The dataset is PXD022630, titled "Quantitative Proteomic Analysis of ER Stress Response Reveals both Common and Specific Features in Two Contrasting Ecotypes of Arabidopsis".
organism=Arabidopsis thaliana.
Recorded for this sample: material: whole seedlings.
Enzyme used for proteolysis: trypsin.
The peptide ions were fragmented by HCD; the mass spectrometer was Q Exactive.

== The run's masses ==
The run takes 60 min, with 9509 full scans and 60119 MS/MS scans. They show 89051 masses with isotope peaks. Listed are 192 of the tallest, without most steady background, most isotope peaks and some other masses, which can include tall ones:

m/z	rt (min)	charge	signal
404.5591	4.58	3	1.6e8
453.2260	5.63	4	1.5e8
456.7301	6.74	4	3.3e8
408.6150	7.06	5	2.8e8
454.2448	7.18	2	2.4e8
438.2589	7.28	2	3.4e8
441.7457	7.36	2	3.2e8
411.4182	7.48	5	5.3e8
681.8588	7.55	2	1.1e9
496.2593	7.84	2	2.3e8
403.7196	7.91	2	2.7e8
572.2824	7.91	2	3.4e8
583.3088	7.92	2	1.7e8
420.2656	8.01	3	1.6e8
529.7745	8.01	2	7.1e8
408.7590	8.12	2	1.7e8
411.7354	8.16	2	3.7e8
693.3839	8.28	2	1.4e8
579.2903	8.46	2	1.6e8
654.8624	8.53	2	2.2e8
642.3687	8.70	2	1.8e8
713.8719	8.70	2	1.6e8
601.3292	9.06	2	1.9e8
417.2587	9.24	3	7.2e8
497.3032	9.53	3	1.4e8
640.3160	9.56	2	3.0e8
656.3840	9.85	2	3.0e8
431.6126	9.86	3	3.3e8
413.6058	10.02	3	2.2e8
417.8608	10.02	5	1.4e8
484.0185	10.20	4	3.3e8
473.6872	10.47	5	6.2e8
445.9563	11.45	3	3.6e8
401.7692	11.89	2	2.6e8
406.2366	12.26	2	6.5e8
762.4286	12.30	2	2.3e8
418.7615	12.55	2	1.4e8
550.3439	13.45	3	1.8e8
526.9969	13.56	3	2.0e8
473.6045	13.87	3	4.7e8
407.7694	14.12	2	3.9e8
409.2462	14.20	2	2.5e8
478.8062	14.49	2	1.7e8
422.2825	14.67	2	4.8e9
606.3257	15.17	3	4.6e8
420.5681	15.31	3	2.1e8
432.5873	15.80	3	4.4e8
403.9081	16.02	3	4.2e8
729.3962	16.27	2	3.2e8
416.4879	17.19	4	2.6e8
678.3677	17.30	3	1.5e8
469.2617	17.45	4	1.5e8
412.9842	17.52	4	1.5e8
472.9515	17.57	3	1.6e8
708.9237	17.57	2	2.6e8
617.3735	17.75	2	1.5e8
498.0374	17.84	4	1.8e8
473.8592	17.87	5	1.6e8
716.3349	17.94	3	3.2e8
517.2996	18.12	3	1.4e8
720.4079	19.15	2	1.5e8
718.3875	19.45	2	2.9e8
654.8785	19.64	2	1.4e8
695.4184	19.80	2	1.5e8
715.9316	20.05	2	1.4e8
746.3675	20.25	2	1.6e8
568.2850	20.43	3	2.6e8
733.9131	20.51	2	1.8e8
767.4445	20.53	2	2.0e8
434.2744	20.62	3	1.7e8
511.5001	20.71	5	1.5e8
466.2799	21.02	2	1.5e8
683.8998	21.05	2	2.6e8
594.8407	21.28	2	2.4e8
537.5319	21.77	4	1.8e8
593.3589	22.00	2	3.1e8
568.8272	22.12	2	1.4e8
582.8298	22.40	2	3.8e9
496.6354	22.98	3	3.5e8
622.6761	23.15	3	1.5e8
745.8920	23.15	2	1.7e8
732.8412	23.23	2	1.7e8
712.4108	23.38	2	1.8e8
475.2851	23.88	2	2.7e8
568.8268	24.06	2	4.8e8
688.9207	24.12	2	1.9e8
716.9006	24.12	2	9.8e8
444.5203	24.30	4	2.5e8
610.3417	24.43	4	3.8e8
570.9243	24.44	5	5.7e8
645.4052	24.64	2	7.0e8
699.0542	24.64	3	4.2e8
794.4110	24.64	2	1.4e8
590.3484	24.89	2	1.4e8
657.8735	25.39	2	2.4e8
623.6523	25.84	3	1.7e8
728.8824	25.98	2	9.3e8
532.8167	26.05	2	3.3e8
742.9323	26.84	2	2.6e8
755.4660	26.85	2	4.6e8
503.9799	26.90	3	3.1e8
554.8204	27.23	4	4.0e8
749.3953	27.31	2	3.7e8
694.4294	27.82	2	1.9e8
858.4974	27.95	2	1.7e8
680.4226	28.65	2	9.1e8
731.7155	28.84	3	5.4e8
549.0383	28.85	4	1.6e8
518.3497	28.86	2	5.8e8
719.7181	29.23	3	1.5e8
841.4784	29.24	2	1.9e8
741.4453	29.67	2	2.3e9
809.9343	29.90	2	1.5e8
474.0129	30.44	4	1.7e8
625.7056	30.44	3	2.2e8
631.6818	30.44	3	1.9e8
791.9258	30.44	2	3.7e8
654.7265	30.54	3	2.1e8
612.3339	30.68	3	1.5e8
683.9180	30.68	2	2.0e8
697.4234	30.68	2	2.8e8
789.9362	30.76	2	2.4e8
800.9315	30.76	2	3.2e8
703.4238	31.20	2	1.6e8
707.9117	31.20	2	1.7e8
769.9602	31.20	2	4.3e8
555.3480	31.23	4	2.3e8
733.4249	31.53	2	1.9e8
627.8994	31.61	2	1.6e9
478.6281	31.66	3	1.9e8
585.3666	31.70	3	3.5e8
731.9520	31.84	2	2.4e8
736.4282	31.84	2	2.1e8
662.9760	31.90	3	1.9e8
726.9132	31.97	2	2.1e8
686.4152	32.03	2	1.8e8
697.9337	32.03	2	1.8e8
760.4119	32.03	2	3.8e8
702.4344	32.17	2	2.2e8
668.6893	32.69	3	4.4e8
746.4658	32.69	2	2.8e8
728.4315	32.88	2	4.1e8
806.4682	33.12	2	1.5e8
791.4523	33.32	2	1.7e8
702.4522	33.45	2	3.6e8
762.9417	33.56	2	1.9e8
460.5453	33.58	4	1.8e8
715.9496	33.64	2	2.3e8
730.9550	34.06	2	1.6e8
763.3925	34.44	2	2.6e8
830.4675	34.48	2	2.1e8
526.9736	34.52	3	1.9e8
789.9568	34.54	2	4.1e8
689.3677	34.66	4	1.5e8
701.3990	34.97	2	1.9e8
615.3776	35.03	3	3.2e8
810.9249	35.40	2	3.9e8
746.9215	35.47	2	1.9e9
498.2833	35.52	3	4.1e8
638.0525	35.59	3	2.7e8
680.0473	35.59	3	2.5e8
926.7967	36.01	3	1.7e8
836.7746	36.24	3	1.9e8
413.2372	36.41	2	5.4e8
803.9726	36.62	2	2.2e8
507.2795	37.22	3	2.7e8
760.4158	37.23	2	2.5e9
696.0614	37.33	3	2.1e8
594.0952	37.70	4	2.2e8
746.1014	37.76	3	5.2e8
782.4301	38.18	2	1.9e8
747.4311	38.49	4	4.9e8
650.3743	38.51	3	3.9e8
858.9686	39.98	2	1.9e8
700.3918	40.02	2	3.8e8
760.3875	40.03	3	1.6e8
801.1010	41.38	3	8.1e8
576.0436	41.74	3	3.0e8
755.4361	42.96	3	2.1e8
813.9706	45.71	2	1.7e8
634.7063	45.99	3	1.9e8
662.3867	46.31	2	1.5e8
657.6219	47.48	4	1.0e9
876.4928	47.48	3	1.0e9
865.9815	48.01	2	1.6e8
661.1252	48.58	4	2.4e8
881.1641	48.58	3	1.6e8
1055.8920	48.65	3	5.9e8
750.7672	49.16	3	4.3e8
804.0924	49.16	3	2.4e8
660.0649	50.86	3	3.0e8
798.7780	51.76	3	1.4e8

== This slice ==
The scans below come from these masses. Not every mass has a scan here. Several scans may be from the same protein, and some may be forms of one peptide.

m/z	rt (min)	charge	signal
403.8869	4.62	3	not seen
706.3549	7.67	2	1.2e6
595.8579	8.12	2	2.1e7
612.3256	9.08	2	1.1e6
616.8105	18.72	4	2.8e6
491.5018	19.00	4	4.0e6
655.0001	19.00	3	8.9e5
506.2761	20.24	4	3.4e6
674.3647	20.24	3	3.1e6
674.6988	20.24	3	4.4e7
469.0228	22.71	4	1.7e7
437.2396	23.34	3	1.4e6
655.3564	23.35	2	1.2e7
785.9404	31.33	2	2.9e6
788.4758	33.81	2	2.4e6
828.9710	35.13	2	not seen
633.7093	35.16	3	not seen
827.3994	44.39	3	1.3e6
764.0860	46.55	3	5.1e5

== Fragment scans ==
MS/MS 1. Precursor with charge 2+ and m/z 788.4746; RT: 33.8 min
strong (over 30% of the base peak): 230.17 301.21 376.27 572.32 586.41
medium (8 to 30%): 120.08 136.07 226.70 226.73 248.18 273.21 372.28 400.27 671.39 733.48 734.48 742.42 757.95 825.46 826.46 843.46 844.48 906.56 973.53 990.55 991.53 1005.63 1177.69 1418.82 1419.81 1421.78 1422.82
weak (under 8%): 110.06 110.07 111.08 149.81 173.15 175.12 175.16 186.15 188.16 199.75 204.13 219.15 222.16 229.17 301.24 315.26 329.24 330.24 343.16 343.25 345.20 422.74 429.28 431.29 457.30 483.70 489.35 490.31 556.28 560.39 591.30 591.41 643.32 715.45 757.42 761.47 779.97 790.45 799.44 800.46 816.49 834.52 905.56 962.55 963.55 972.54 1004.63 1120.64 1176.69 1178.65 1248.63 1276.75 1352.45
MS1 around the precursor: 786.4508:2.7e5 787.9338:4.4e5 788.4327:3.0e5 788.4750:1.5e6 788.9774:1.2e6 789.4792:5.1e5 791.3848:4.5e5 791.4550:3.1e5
Assigned peaks:
y1: 376.27
y2: 489.35
y3: 586.41
y4: 733.48
y5: 834.52
y6: 905.56
y7: 1004.63
b1: 301.21
b2: 400.27
b3: 457.30
b4: 572.32
b5: 671.39
b6: 742.42
b7: 843.46
b8: 990.55
b7-H2O: 825.46
b8-H2O: 972.54
a1: 273.21
a2: 372.28
a8: 962.55
p-NH3 2+: 779.97
int. GDVA: 343.16
imm. F: 120.08
cleaved tag: 230.17
Sequences that fit:
* (+229.16)-AVGDVATFPLK(+229.16), near certain, 99%
Source protein: Monodehydroascorbate reductase 1, peroxisomal (MDAR1, Q9LFA3)

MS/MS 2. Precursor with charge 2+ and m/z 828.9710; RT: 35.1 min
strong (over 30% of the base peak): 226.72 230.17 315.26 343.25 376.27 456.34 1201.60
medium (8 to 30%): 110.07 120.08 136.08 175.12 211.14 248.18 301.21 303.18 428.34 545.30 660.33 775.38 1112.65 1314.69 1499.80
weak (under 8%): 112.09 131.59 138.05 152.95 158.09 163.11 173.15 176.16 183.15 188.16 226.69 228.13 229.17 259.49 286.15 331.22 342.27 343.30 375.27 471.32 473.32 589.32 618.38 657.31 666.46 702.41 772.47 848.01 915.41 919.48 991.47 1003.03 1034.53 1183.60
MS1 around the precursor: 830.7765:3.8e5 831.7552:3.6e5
Assigned peaks:
y1: 175.12
y2: 303.18
y4: 545.30
y5: 660.33
y8: 991.47
y10: 1201.60
y11: 1314.69
b1: 343.25
b2: 456.34
b4: 666.46
y1-NH3: 158.09
y2-NH3: 286.15
y10-H2O: 1183.60
a1: 315.26
a2: 428.34
int. IP-CO: 183.15
int. IP: 211.14
int. PLTTED: 657.31
imm. R-NH3: 112.09
cleaved tag: 230.17
Sequences that fit:
* (+229.16)-LIPLTTEDLEQR, near certain, 99%
Source protein: Auxin-responsive GH3 family protein (AXX17_At5g12790, A0A178U786)

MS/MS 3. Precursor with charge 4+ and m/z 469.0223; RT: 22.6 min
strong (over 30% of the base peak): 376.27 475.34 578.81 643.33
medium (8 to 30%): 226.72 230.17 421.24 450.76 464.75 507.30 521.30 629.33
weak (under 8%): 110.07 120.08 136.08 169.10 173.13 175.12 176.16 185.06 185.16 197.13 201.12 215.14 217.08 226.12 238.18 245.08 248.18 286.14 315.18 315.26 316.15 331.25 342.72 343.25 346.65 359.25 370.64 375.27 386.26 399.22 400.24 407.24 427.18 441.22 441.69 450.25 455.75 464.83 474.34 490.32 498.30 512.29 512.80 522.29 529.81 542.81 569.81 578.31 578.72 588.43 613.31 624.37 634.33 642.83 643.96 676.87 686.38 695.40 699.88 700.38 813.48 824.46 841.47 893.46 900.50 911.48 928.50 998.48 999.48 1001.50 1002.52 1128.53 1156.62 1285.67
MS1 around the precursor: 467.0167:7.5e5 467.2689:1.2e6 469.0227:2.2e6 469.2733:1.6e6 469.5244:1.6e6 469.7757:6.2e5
Assigned peaks:
y1: 376.27
y2: 475.34
y2 2+: 238.18
y3: 588.43
b6: 841.47
b6 2+: 421.24
b7: 928.50
b7 2+: 464.75
b8 2+: 521.30
b9 2+: 578.81
b10 2+: 643.33
b11 2+: 699.88
y11-NH3 2+: 700.38
b5-NH3: 695.40
b7-NH3: 911.48
b7-H2O 2+: 455.75
b8-H2O 2+: 512.29
b9-H2O 2+: 569.81
b10-H2O 2+: 634.33
a6: 813.48
a7: 900.50
int. SL-CO: 173.13
int. SL: 201.12
int. ES: 217.08
int. DE: 245.08
int. SLD: 316.15
cleaved tag: 230.17
b8-H2O 2+ isotope: 512.80
Sequences that fit:
* (+229.16)-ARPSAESLDELVK(+229.16), near certain, 99%
Source protein: Monodehydroascorbate reductase 1, peroxisomal (MDAR1, Q9LFA3)

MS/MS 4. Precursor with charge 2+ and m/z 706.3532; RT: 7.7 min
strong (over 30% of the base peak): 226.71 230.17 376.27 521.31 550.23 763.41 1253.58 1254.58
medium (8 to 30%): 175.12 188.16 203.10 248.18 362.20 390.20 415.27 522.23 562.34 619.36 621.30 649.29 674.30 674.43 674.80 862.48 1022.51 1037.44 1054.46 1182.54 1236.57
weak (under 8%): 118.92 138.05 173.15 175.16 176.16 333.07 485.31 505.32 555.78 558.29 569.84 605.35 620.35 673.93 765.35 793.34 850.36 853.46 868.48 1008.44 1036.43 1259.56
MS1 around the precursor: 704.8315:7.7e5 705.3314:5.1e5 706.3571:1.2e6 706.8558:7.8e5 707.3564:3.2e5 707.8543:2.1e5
Assigned peaks:
y1: 376.27
y2: 505.32
y3: 562.34
y4: 619.36
y6: 763.41
y7: 862.48
y8: 1022.51
b1: 390.20
b2: 550.23
b3: 649.29
b5: 793.34
b6: 850.36
b8: 1036.43
a1: 362.20
a2: 522.23
a3: 621.30
a5: 765.35
a8: 1008.44
cleaved tag: 230.17
b8 isotope: 1037.44
Sequences that fit:
* (+229.16)-C(+57.02)C(+57.02)VGSGGEK(+229.16), near certain, 99%
Source protein: Monodehydroascorbate reductase 1, peroxisomal (MDAR1, Q9LFA3)

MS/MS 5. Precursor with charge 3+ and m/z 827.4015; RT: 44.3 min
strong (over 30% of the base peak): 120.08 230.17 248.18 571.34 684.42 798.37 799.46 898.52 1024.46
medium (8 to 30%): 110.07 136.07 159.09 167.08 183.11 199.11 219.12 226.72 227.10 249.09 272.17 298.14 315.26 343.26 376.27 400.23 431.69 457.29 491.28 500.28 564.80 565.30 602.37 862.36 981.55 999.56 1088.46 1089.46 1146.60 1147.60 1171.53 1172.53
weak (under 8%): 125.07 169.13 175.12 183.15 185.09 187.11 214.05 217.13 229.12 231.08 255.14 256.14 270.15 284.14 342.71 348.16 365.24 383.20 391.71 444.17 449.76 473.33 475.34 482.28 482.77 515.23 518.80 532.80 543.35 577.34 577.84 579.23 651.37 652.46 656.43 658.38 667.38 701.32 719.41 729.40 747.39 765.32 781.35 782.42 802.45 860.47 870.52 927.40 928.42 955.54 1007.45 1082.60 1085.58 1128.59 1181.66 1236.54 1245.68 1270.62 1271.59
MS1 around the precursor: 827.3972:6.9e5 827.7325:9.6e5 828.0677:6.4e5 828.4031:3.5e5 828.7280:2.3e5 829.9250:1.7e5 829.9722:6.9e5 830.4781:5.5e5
Assigned peaks:
y1: 175.12
y2: 272.17
y4: 579.23
y5: 765.32
y6: 862.36
y6 2+: 431.69
y8: 1088.46
b1: 343.26
b2: 457.29
b3: 571.34
b4: 684.42
b5: 799.46
b6: 898.52
b7: 999.56
b8: 1146.60
b9: 1245.68
y2-NH3: 255.14
y4-CH4SO: 515.23
y5-CH4SO: 701.32
y6-CH4SO: 798.37
y7-CH4SO: 927.40
y8-CH4SO: 1024.46
y9-CH4SO: 1171.53
b5-NH3: 782.42
b7-H2O: 981.55
b8-CH4SO: 1082.60
b8-H2O: 1128.59
b9-CH4SO: 1181.66
a1: 315.26
a3: 543.35
a4: 656.43
a6: 870.52
int. VTM(+15.99): 348.16
int. PWC(+57.02): 444.17
imm. F: 120.08
imm. W: 159.09
cleaved tag: 230.17
y8 isotope: 1089.46
b8 isotope: 1147.60
y9-CH4SO isotope: 1172.53
Sequences that fit:
* (+229.16)-INNLDVTM(+15.99)VFPEPWC(+57.02)M(+15.99)PR, near certain, 99%
Source protein: Monodehydroascorbate reductase 1, peroxisomal (MDAR1, Q9LFA3)

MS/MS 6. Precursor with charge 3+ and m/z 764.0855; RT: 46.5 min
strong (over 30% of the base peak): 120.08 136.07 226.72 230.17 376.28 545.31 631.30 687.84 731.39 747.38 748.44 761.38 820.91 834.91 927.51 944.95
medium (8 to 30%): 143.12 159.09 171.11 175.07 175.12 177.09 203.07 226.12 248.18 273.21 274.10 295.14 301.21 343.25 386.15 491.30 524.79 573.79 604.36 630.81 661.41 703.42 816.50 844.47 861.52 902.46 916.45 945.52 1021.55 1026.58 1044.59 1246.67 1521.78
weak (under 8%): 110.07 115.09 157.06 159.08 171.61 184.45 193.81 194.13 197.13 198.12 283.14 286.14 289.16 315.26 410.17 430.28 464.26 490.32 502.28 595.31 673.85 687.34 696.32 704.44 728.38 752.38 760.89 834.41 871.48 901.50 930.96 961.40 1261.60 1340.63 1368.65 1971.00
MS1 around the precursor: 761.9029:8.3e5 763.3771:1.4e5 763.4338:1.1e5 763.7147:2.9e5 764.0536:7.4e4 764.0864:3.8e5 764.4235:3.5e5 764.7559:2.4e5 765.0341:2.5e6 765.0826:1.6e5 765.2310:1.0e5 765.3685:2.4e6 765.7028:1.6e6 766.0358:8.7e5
Assigned peaks:
y1: 376.28
y2: 491.30
y4: 661.41
y5: 748.44
y6: 861.52
y7: 1021.55
y9: 1246.67
b1: 343.25
b2: 430.28
b3: 545.31
b4: 731.39
b5: 844.47
b6: 945.52
b7: 1044.59
y7-H2O 2+: 502.28
b6-H2O: 927.51
b7-H2O: 1026.58
a1: 315.26
int. GID: 286.14
int. PQC(+57.02): 386.15
imm. W: 159.09
cleaved tag: 230.17
Sequences that fit:
* (+229.16)-LSDWITVPQC(+57.02)ISGIDK(+229.16), near certain, 99%
Source protein: Auxin-responsive GH3 family protein (AXX17_At5g12790, A0A178U786)

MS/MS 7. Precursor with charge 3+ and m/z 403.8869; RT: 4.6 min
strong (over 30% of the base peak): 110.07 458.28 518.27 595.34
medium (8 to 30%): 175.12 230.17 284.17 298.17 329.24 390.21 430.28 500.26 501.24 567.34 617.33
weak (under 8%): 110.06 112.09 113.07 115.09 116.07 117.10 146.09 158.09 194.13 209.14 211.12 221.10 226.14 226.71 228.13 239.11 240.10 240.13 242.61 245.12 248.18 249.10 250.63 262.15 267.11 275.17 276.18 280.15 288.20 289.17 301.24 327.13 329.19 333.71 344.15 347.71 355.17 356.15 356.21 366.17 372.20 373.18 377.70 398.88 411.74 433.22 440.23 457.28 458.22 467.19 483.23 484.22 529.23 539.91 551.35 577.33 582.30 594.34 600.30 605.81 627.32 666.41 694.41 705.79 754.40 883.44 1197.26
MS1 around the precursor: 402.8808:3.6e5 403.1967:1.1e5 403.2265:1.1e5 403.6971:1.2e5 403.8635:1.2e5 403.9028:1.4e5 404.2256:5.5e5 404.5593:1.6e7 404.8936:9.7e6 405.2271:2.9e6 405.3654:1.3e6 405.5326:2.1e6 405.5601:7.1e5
Assigned peaks:
y1: 175.12
y2: 262.15
b1: 329.24
b2: 458.28
b3: 595.34
b3 2+: 298.17
b4: 694.41
b4 2+: 347.71
y1-NH3: 158.09
y2-NH3: 245.12
b3-H2O: 577.33
b3-H2O 2+: 289.17
a1: 301.24
a2: 430.28
a3: 567.34
a4: 666.41
int. EH-CO: 239.11
int. EH-H2O: 249.10
int. EH: 267.11
int. EHV: 366.17
imm. H: 110.07
imm. R-NH3: 112.09
cleaved tag: 230.17
Sequences that fit:
* (+229.16)-VEHVDHSR at M+2, very likely, 90%
Source protein: Monodehydroascorbate reductase 1, peroxisomal (MDAR1, Q9LFA3)

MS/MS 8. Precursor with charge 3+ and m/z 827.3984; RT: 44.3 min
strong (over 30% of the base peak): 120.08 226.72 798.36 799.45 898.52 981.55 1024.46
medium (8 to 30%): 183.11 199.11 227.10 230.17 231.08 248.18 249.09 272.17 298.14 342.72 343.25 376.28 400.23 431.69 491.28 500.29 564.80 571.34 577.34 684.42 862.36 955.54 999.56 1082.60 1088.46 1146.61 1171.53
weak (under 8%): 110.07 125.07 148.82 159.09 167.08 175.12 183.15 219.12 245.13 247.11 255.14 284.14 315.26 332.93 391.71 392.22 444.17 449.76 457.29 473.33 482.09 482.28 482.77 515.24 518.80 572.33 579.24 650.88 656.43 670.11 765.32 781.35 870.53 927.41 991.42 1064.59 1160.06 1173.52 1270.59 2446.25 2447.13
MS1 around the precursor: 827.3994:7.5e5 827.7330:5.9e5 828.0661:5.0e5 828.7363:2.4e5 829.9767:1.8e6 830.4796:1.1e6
The same precursor as scan 5 and at about the same time. The peaks in common include scan 5's b8, y1, y2, y4, y5, y6, y6 2+ and y8.
Assigned peaks:
y1: 175.12
y2: 272.17
y4: 579.24
y5: 765.32
y6: 862.36
y6 2+: 431.69
y7: 991.42
y8: 1088.46
b1: 343.25
b2: 457.29
b3: 571.34
b4: 684.42
b5: 799.45
b6: 898.52
b7: 999.56
b8: 1146.61
y2-NH3: 255.14
y4-CH4SO: 515.24
y6-CH4SO: 798.36
y7-CH4SO: 927.41
y8-CH4SO: 1024.46
y9-CH4SO: 1171.53
y10-CH4SO: 1270.59
b7-H2O: 981.55
b8-CH4SO: 1082.60
a1: 315.26
a4: 656.43
a6: 870.53
int. PE-CO: 199.11
int. M(+15.99)V-CO: 219.12
int. PE: 227.10
int. TM(+15.99)-H2O: 231.08
int. FP: 245.13
int. M(+15.99)V: 247.11
int. TM(+15.99): 249.09
int. PW: 284.14
int. PWC(+57.02): 444.17
imm. F: 120.08
imm. W: 159.09
cleaved tag: 230.17
b3 isotope: 572.33
Sequences that fit:
* (+229.16)-INNLDVTM(+15.99)VFPEPWC(+57.02)M(+15.99)PR, near certain, 99%
Source protein: Monodehydroascorbate reductase 1, peroxisomal (MDAR1, Q9LFA3)

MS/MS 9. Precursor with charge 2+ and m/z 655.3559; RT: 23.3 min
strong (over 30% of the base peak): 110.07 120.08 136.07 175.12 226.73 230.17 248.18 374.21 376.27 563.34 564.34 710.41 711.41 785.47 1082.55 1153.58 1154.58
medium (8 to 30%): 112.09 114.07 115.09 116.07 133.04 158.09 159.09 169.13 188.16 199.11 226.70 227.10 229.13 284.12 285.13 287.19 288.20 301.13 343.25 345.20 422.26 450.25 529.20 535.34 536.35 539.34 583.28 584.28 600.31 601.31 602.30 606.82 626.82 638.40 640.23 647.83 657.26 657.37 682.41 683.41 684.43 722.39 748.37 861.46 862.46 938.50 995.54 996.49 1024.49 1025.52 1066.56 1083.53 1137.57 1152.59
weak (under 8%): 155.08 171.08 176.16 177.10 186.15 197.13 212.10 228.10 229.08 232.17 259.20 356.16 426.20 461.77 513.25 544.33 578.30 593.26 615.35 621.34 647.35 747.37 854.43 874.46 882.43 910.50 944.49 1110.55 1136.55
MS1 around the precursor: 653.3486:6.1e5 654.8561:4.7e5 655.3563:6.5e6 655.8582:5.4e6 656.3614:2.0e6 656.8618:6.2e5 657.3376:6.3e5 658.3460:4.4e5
Assigned peaks:
y1: 175.12
y4: 374.21
y6: 600.31
b1: 287.19
b2: 450.25
b3: 563.34
b4: 710.41
y1-NH3: 158.09
y2-NH3: 229.13
y6-NH3: 583.28
a1: 259.20
a2: 422.26
a3: 535.34
a4: 682.41
int. PEG: 284.12
int. PEGAA: 426.20
imm. R-NH3: 112.09
imm. F: 120.08
imm. Y: 136.07
cleaved tag: 230.17
Sequences that fit:
* (+229.16)-GYLFPEGAAR, near certain, 99%
Source protein: Monodehydroascorbate reductase 1, peroxisomal (MDAR1, Q9LFA3)

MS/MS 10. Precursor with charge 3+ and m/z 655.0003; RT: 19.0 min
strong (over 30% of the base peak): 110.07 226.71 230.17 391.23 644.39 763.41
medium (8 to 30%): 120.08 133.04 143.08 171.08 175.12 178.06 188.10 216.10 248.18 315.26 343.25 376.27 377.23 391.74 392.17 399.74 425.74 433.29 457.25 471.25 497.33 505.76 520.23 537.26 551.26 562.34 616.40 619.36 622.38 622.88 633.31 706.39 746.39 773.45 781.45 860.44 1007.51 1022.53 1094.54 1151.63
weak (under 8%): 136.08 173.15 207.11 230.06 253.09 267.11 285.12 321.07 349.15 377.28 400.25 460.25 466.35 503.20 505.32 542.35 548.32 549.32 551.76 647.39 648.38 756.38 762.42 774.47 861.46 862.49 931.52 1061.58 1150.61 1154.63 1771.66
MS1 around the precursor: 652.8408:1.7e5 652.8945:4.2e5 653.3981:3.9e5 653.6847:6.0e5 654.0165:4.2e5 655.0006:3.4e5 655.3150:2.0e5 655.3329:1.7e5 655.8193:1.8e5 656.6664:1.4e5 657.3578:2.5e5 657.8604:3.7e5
Relative to scan 4, the neutral mass is about 551.29 Da heavier. Recurring here: scan 4's y1, y2, y3, y4, y6, y7 and y8.
Assigned peaks:
y1: 376.27
y2: 505.32
y3: 562.34
y4: 619.36
y5: 706.39
y6: 763.41
y7: 862.49
y8: 1022.53
b1: 343.25
b3: 497.33
b4: 644.39
b5: 781.45
b5 2+: 391.23
b6 2+: 471.25
b7 2+: 551.26
y6-NH3: 746.39
a1: 315.26
a4: 616.40
imm. H: 110.07
imm. F: 120.08
imm. C(cam): 133.04
cleaved tag: 230.17
b5 2+ isotope: 391.74
b7 2+ isotope: 551.76
Sequences that fit:
* (+229.16)-LPGFHC(+57.02)C(+57.02)VGSGGEK(+229.16), near certain, 99%
Source protein: Monodehydroascorbate reductase 1, peroxisomal (MDAR1, Q9LFA3)
Probably mixed in: (+229.16)-TTLIDASEHDVDGK(+229.16) [z=3] - y2 433.29, y3 548.32, y4 647.39, y5 762.42, b5 773.45, b7 931.52

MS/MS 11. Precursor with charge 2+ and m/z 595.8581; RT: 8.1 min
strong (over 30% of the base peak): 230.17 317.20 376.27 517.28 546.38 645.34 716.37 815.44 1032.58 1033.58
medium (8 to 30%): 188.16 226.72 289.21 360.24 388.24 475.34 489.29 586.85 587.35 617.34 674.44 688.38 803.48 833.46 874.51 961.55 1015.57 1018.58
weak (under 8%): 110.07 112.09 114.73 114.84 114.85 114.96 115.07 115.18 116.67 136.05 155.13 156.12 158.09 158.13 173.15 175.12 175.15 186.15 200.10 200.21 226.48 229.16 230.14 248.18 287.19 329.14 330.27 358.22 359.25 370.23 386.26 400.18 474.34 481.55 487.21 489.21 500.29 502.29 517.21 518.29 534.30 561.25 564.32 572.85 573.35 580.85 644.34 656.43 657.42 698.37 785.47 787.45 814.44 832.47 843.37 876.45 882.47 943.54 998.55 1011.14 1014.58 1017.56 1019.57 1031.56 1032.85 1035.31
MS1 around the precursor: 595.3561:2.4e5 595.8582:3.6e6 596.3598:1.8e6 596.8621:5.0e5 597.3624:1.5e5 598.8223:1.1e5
Assigned peaks:
y1: 376.27
y2: 475.34
y3: 546.38
y4: 674.44
y5: 803.48
y6: 874.51
b1: 317.20
b2: 388.24
b3: 517.28
b4: 645.34
b5: 716.37
b6: 815.44
y1-NH3: 359.25
y4-H2O: 656.43
y4-NH3: 657.42
y5-H2O: 785.47
b2-H2O: 370.23
a1: 289.21
a2: 360.24
a3: 489.29
a4: 617.34
a5: 688.38
a6: 787.45
p-H2O 2+: 586.85
p-NH3 2+: 587.35
int. QA: 200.10
int. AEQ: 329.14
int. AEQA: 400.18
cleaved tag: 230.17
b3 isotope: 518.29
Sequences that fit:
* (+229.16)-SAEQAVK(+229.16), near certain, 99%
Source protein: Monodehydroascorbate reductase 1, peroxisomal (MDAR1, Q9LFA3) (or a close relative)

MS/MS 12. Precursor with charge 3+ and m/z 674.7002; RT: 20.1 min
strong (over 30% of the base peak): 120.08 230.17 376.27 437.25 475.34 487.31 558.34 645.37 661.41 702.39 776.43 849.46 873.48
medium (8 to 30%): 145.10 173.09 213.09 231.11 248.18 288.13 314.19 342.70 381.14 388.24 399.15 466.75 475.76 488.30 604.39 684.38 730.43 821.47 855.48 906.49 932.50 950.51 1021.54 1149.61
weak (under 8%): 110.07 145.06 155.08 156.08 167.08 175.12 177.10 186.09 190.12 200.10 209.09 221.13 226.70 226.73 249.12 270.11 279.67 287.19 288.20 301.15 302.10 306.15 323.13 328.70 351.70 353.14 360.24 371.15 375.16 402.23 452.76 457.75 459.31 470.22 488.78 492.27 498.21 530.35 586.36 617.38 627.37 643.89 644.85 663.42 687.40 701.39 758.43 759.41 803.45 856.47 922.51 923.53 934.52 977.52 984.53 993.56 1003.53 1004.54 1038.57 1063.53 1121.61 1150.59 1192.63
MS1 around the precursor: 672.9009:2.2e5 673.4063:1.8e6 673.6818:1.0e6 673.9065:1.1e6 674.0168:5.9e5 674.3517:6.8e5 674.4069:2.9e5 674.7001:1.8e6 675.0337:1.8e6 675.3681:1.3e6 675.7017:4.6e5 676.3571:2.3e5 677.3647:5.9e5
Assigned peaks:
y1: 376.27
y2: 475.34
y3: 604.39
y4: 661.41
y5: 776.43
y6: 873.48
y6 2+: 437.25
b1: 287.19
b2: 388.24
b3: 487.31
b4: 558.34
b5: 645.37
b6: 702.39
b7: 849.46
b8: 950.51
b9: 1021.54
b10: 1149.61
y5-H2O: 758.43
y6-H2O: 855.48
y7-H2O 2+: 492.27
b5-H2O: 627.37
b6-H2O: 684.38
b8-H2O: 932.50
b9-H2O: 1003.53
a2: 360.24
a3: 459.31
a4: 530.35
a5: 617.38
a7: 821.47
a8: 922.51
a9: 993.56
a10: 1121.61
int. SG: 145.06
int. TA-CO: 145.10
int. TA-H2O: 155.08
int. TA: 173.09
int. AQ: 200.10
int. PN(+0.98): 213.09
int. FT-CO: 221.13
int. FT-H2O: 231.11
int. FT: 249.12
int. PN(+0.98)G: 270.11
int. GFT-H2O: 288.13
int. TAQ: 301.15
int. N(+0.98)GE: 302.10
int. GFT: 306.15
int. PN(+0.98)GE: 399.15
int. PN(+0.98)GEV: 498.21
imm. F: 120.08
cleaved tag: 230.17
y6-H2O isotope: 856.47
a8 isotope: 923.53
b9-H2O isotope: 1004.54
Sequences that fit:
* (+229.16)-GTVASGFTAQPN(+0.98)GEVK(+229.16), very likely, 90%
Source protein: Monodehydroascorbate reductase 1, peroxisomal (MDAR1, Q9LFA3)

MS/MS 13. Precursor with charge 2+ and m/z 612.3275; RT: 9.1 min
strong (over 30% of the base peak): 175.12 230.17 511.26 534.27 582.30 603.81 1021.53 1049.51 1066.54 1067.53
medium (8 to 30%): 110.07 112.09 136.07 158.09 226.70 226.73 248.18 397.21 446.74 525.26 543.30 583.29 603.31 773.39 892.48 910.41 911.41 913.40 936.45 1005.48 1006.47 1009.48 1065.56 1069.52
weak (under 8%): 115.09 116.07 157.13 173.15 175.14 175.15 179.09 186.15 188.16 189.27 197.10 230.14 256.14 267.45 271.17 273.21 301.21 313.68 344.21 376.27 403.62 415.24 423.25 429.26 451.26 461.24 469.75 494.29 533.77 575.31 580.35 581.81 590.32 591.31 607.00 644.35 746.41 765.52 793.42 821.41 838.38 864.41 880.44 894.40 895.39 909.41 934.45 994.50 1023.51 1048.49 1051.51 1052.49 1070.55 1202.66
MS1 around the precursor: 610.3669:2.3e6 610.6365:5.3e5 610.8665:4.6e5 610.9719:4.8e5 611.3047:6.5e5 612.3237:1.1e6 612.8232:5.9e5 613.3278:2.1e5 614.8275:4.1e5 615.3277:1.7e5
Assigned peaks:
y1: 175.12
y3: 451.26
y7: 880.44
b1: 344.21
b2: 415.24
b3: 543.30
b4: 644.35
b5: 773.39
b6: 936.45
y1-NH3: 158.09
y2-NH3: 271.17
p-H2O 2+: 603.31
p-NH3 2+: 603.81
imm. R-NH3: 112.09
imm. Y: 136.07
cleaved tag: 230.17
Sequences that fit:
* (+229.16)-NAQTEYLR, near certain, 99%
Source protein: Auxin-responsive GH3 family protein (AXX17_At5g12790, A0A178U786)

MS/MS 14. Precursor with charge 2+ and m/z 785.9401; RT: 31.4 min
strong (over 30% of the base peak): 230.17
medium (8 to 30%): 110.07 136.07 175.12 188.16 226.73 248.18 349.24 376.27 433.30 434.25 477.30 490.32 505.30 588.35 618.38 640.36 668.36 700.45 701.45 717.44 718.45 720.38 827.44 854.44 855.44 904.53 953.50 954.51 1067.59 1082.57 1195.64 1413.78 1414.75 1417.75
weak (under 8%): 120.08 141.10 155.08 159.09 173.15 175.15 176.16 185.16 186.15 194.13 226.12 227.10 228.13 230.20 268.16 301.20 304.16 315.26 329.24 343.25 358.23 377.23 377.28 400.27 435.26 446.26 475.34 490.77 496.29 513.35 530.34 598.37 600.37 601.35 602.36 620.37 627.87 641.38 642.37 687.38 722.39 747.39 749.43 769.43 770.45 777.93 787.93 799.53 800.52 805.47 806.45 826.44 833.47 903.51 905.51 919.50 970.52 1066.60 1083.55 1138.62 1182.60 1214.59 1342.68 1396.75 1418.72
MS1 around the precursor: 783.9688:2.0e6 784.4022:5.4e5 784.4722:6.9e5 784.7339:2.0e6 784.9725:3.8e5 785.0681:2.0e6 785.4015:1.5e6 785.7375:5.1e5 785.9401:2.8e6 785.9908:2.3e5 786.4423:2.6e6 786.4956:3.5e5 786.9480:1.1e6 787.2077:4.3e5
Assigned peaks:
y1: 376.27
y2: 433.30
y3: 490.32
y4: 618.38
y5: 717.44
y6: 903.51
y7: 1066.60
b1: 377.23
b3: 505.30
b4: 668.36
b5: 854.44
b6: 953.50
y4-H2O: 600.37
y4-NH3: 601.35
a1: 349.24
a3: 477.30
a4: 640.36
a5: 826.44
imm. F: 120.08
imm. Y: 136.07
imm. W: 159.09
cleaved tag: 230.17
y1 isotope: 377.28
Sequences that fit:
* (+229.16)-FGAYWVQGGK(+229.16), near certain, 99%
Source protein: Monodehydroascorbate reductase 1, peroxisomal (MDAR1, Q9LFA3)

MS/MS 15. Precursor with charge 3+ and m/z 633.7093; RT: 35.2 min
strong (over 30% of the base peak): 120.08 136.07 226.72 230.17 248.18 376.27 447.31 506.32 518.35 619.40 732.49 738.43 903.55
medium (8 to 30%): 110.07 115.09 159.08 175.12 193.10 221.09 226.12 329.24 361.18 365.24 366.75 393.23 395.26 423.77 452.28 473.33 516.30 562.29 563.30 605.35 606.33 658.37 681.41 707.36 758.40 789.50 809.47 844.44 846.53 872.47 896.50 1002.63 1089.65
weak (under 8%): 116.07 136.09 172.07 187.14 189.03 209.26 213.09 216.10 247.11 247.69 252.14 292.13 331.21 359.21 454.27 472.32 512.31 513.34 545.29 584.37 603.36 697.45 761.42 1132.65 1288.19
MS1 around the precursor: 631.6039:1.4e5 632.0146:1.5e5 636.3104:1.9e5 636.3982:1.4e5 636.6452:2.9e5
Assigned peaks:
y1: 376.27
y2: 447.31
y3: 518.35
y4: 681.41
y5: 738.43
y6: 809.47
y7: 896.50
b1: 393.23
b2: 506.32
b3: 619.40
b4: 732.49
b5: 789.50
b6: 846.53
b7: 903.55
b8: 1002.63
b9: 1089.65
a1: 365.24
int. SA: 159.08
int. GGG: 172.07
int. GY-CO: 193.10
int. SAG: 216.10
int. GY: 221.09
int. AGY: 292.13
imm. Y: 136.07
cleaved tag: 230.17
Sequences that fit:
* (+229.16)-YIILGGGVSAGYAAK(+229.16) at M+1, near certain, 99%
Source protein: Monodehydroascorbate reductase 1, peroxisomal (MDAR1, Q9LFA3)

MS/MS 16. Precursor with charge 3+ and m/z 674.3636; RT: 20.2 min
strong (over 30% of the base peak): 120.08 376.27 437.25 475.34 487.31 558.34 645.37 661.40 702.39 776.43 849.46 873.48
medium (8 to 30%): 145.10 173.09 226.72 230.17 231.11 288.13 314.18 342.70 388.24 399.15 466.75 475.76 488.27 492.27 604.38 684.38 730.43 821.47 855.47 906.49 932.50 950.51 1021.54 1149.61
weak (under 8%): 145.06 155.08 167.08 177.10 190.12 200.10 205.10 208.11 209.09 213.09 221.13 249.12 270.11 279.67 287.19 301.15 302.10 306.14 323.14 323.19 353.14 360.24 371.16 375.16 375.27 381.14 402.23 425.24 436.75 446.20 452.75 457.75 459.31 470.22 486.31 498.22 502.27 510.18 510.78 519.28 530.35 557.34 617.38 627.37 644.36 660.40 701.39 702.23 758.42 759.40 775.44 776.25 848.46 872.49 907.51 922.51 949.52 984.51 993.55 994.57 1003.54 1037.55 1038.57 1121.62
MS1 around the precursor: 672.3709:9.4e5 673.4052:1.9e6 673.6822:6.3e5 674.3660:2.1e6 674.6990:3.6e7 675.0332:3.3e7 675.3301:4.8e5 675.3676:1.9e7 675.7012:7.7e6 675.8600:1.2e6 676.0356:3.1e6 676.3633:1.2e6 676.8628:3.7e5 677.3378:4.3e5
Compared with scan 12, the neutral mass is about 1.01 Da lighter. Shared peaks include that scan's b7, b8, b9, b10, y1, y2, y3 and y4.
Assigned peaks:
y1: 376.27
y2: 475.34
y3: 604.38
y4: 661.40
b1: 287.19
b2: 388.24
b3: 487.31
b4: 558.34
b5: 645.37
b6: 702.39
b7: 849.46
b8: 950.51
b9: 1021.54
b10: 1149.61
y5-NH3: 758.42
y6-NH3: 855.47
y7-NH3 2+: 492.27
b5-H2O: 627.37
b6-H2O: 684.38
b8-H2O: 932.50
b9-H2O: 1003.54
a2: 360.24
a3: 459.31
a4: 530.35
a5: 617.38
a7: 821.47
a8: 922.51
a9: 993.55
a10: 1121.62
int. SG: 145.06
int. TA-CO: 145.10
int. TA-H2O: 155.08
int. TA: 173.09
int. GF-CO: 177.10
int. AQ: 200.10
int. GF: 205.10
int. FT-CO: 221.13
int. FT-H2O: 231.11
int. FT: 249.12
int. GFT-H2O: 288.13
int. TAQ: 301.15
int. GFT: 306.14
imm. F: 120.08
cleaved tag: 230.17
Sequences that fit:
* (+229.16)-GTVASGFTAQPNGEVK(+229.16), very likely, 90%
Source protein: Monodehydroascorbate reductase 1, peroxisomal (MDAR1, Q9LFA3)

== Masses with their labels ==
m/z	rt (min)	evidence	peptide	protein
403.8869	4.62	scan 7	(+229.16)-VEHVDHSR at M+2	MDAR1
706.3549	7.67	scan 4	(+229.16)-C(+57.02)C(+57.02)VGSGGEK(+229.16)	MDAR1
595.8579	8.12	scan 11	(+229.16)-SAEQAVK(+229.16)	MDAR1 (or a close relative)
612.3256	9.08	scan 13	(+229.16)-NAQTEYLR	Auxin-responsive GH3 family protein (A0A178U786)
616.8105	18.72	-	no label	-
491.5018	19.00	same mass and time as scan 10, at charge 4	(+229.16)-LPGFHC(+57.02)C(+57.02)VGSGGEK(+229.16)	MDAR1
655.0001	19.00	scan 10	(+229.16)-LPGFHC(+57.02)C(+57.02)VGSGGEK(+229.16)	MDAR1
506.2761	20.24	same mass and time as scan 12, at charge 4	(+229.16)-GTVASGFTAQPN(+0.98)GEVK(+229.16)	MDAR1
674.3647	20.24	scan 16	(+229.16)-GTVASGFTAQPNGEVK(+229.16)	MDAR1
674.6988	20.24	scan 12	(+229.16)-GTVASGFTAQPN(+0.98)GEVK(+229.16)	MDAR1
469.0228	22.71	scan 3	(+229.16)-ARPSAESLDELVK(+229.16)	MDAR1
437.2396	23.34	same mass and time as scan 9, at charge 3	(+229.16)-GYLFPEGAAR	MDAR1
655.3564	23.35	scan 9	(+229.16)-GYLFPEGAAR	MDAR1
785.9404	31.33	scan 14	(+229.16)-FGAYWVQGGK(+229.16)	MDAR1
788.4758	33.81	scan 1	(+229.16)-AVGDVATFPLK(+229.16)	MDAR1
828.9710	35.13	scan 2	(+229.16)-LIPLTTEDLEQR	Auxin-responsive GH3 family protein (A0A178U786)
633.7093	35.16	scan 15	(+229.16)-YIILGGGVSAGYAAK(+229.16) at M+1	MDAR1
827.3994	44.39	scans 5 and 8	(+229.16)-INNLDVTM(+15.99)VFPEPWC(+57.02)M(+15.99)PR	MDAR1
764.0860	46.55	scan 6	(+229.16)-LSDWITVPQC(+57.02)ISGIDK(+229.16)	Auxin-responsive GH3 family protein (A0A178U786)

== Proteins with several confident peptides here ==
- Scans 1, 3, 4, 5, 7, 8, 9, 10, 11, 12, 14, 15 and 16: 11 peptides of Monodehydroascorbate reductase 1, peroxisomal (MDAR1, Q9LFA3). These scans cover residues 8-22, 53-76, 184-201, 225-240, 294-304, 312-319, 321-327, 381-390 and 413-425 of its 434 residues. 1 of the peptides could also come from a close relative.
- Scans 2, 6 and 13: 3 peptides of Auxin-responsive GH3 family protein (AXX17_At5g12790, A0A178U786). These scans cover residues 39-46, 104-115 and 243-258 of its 592 residues.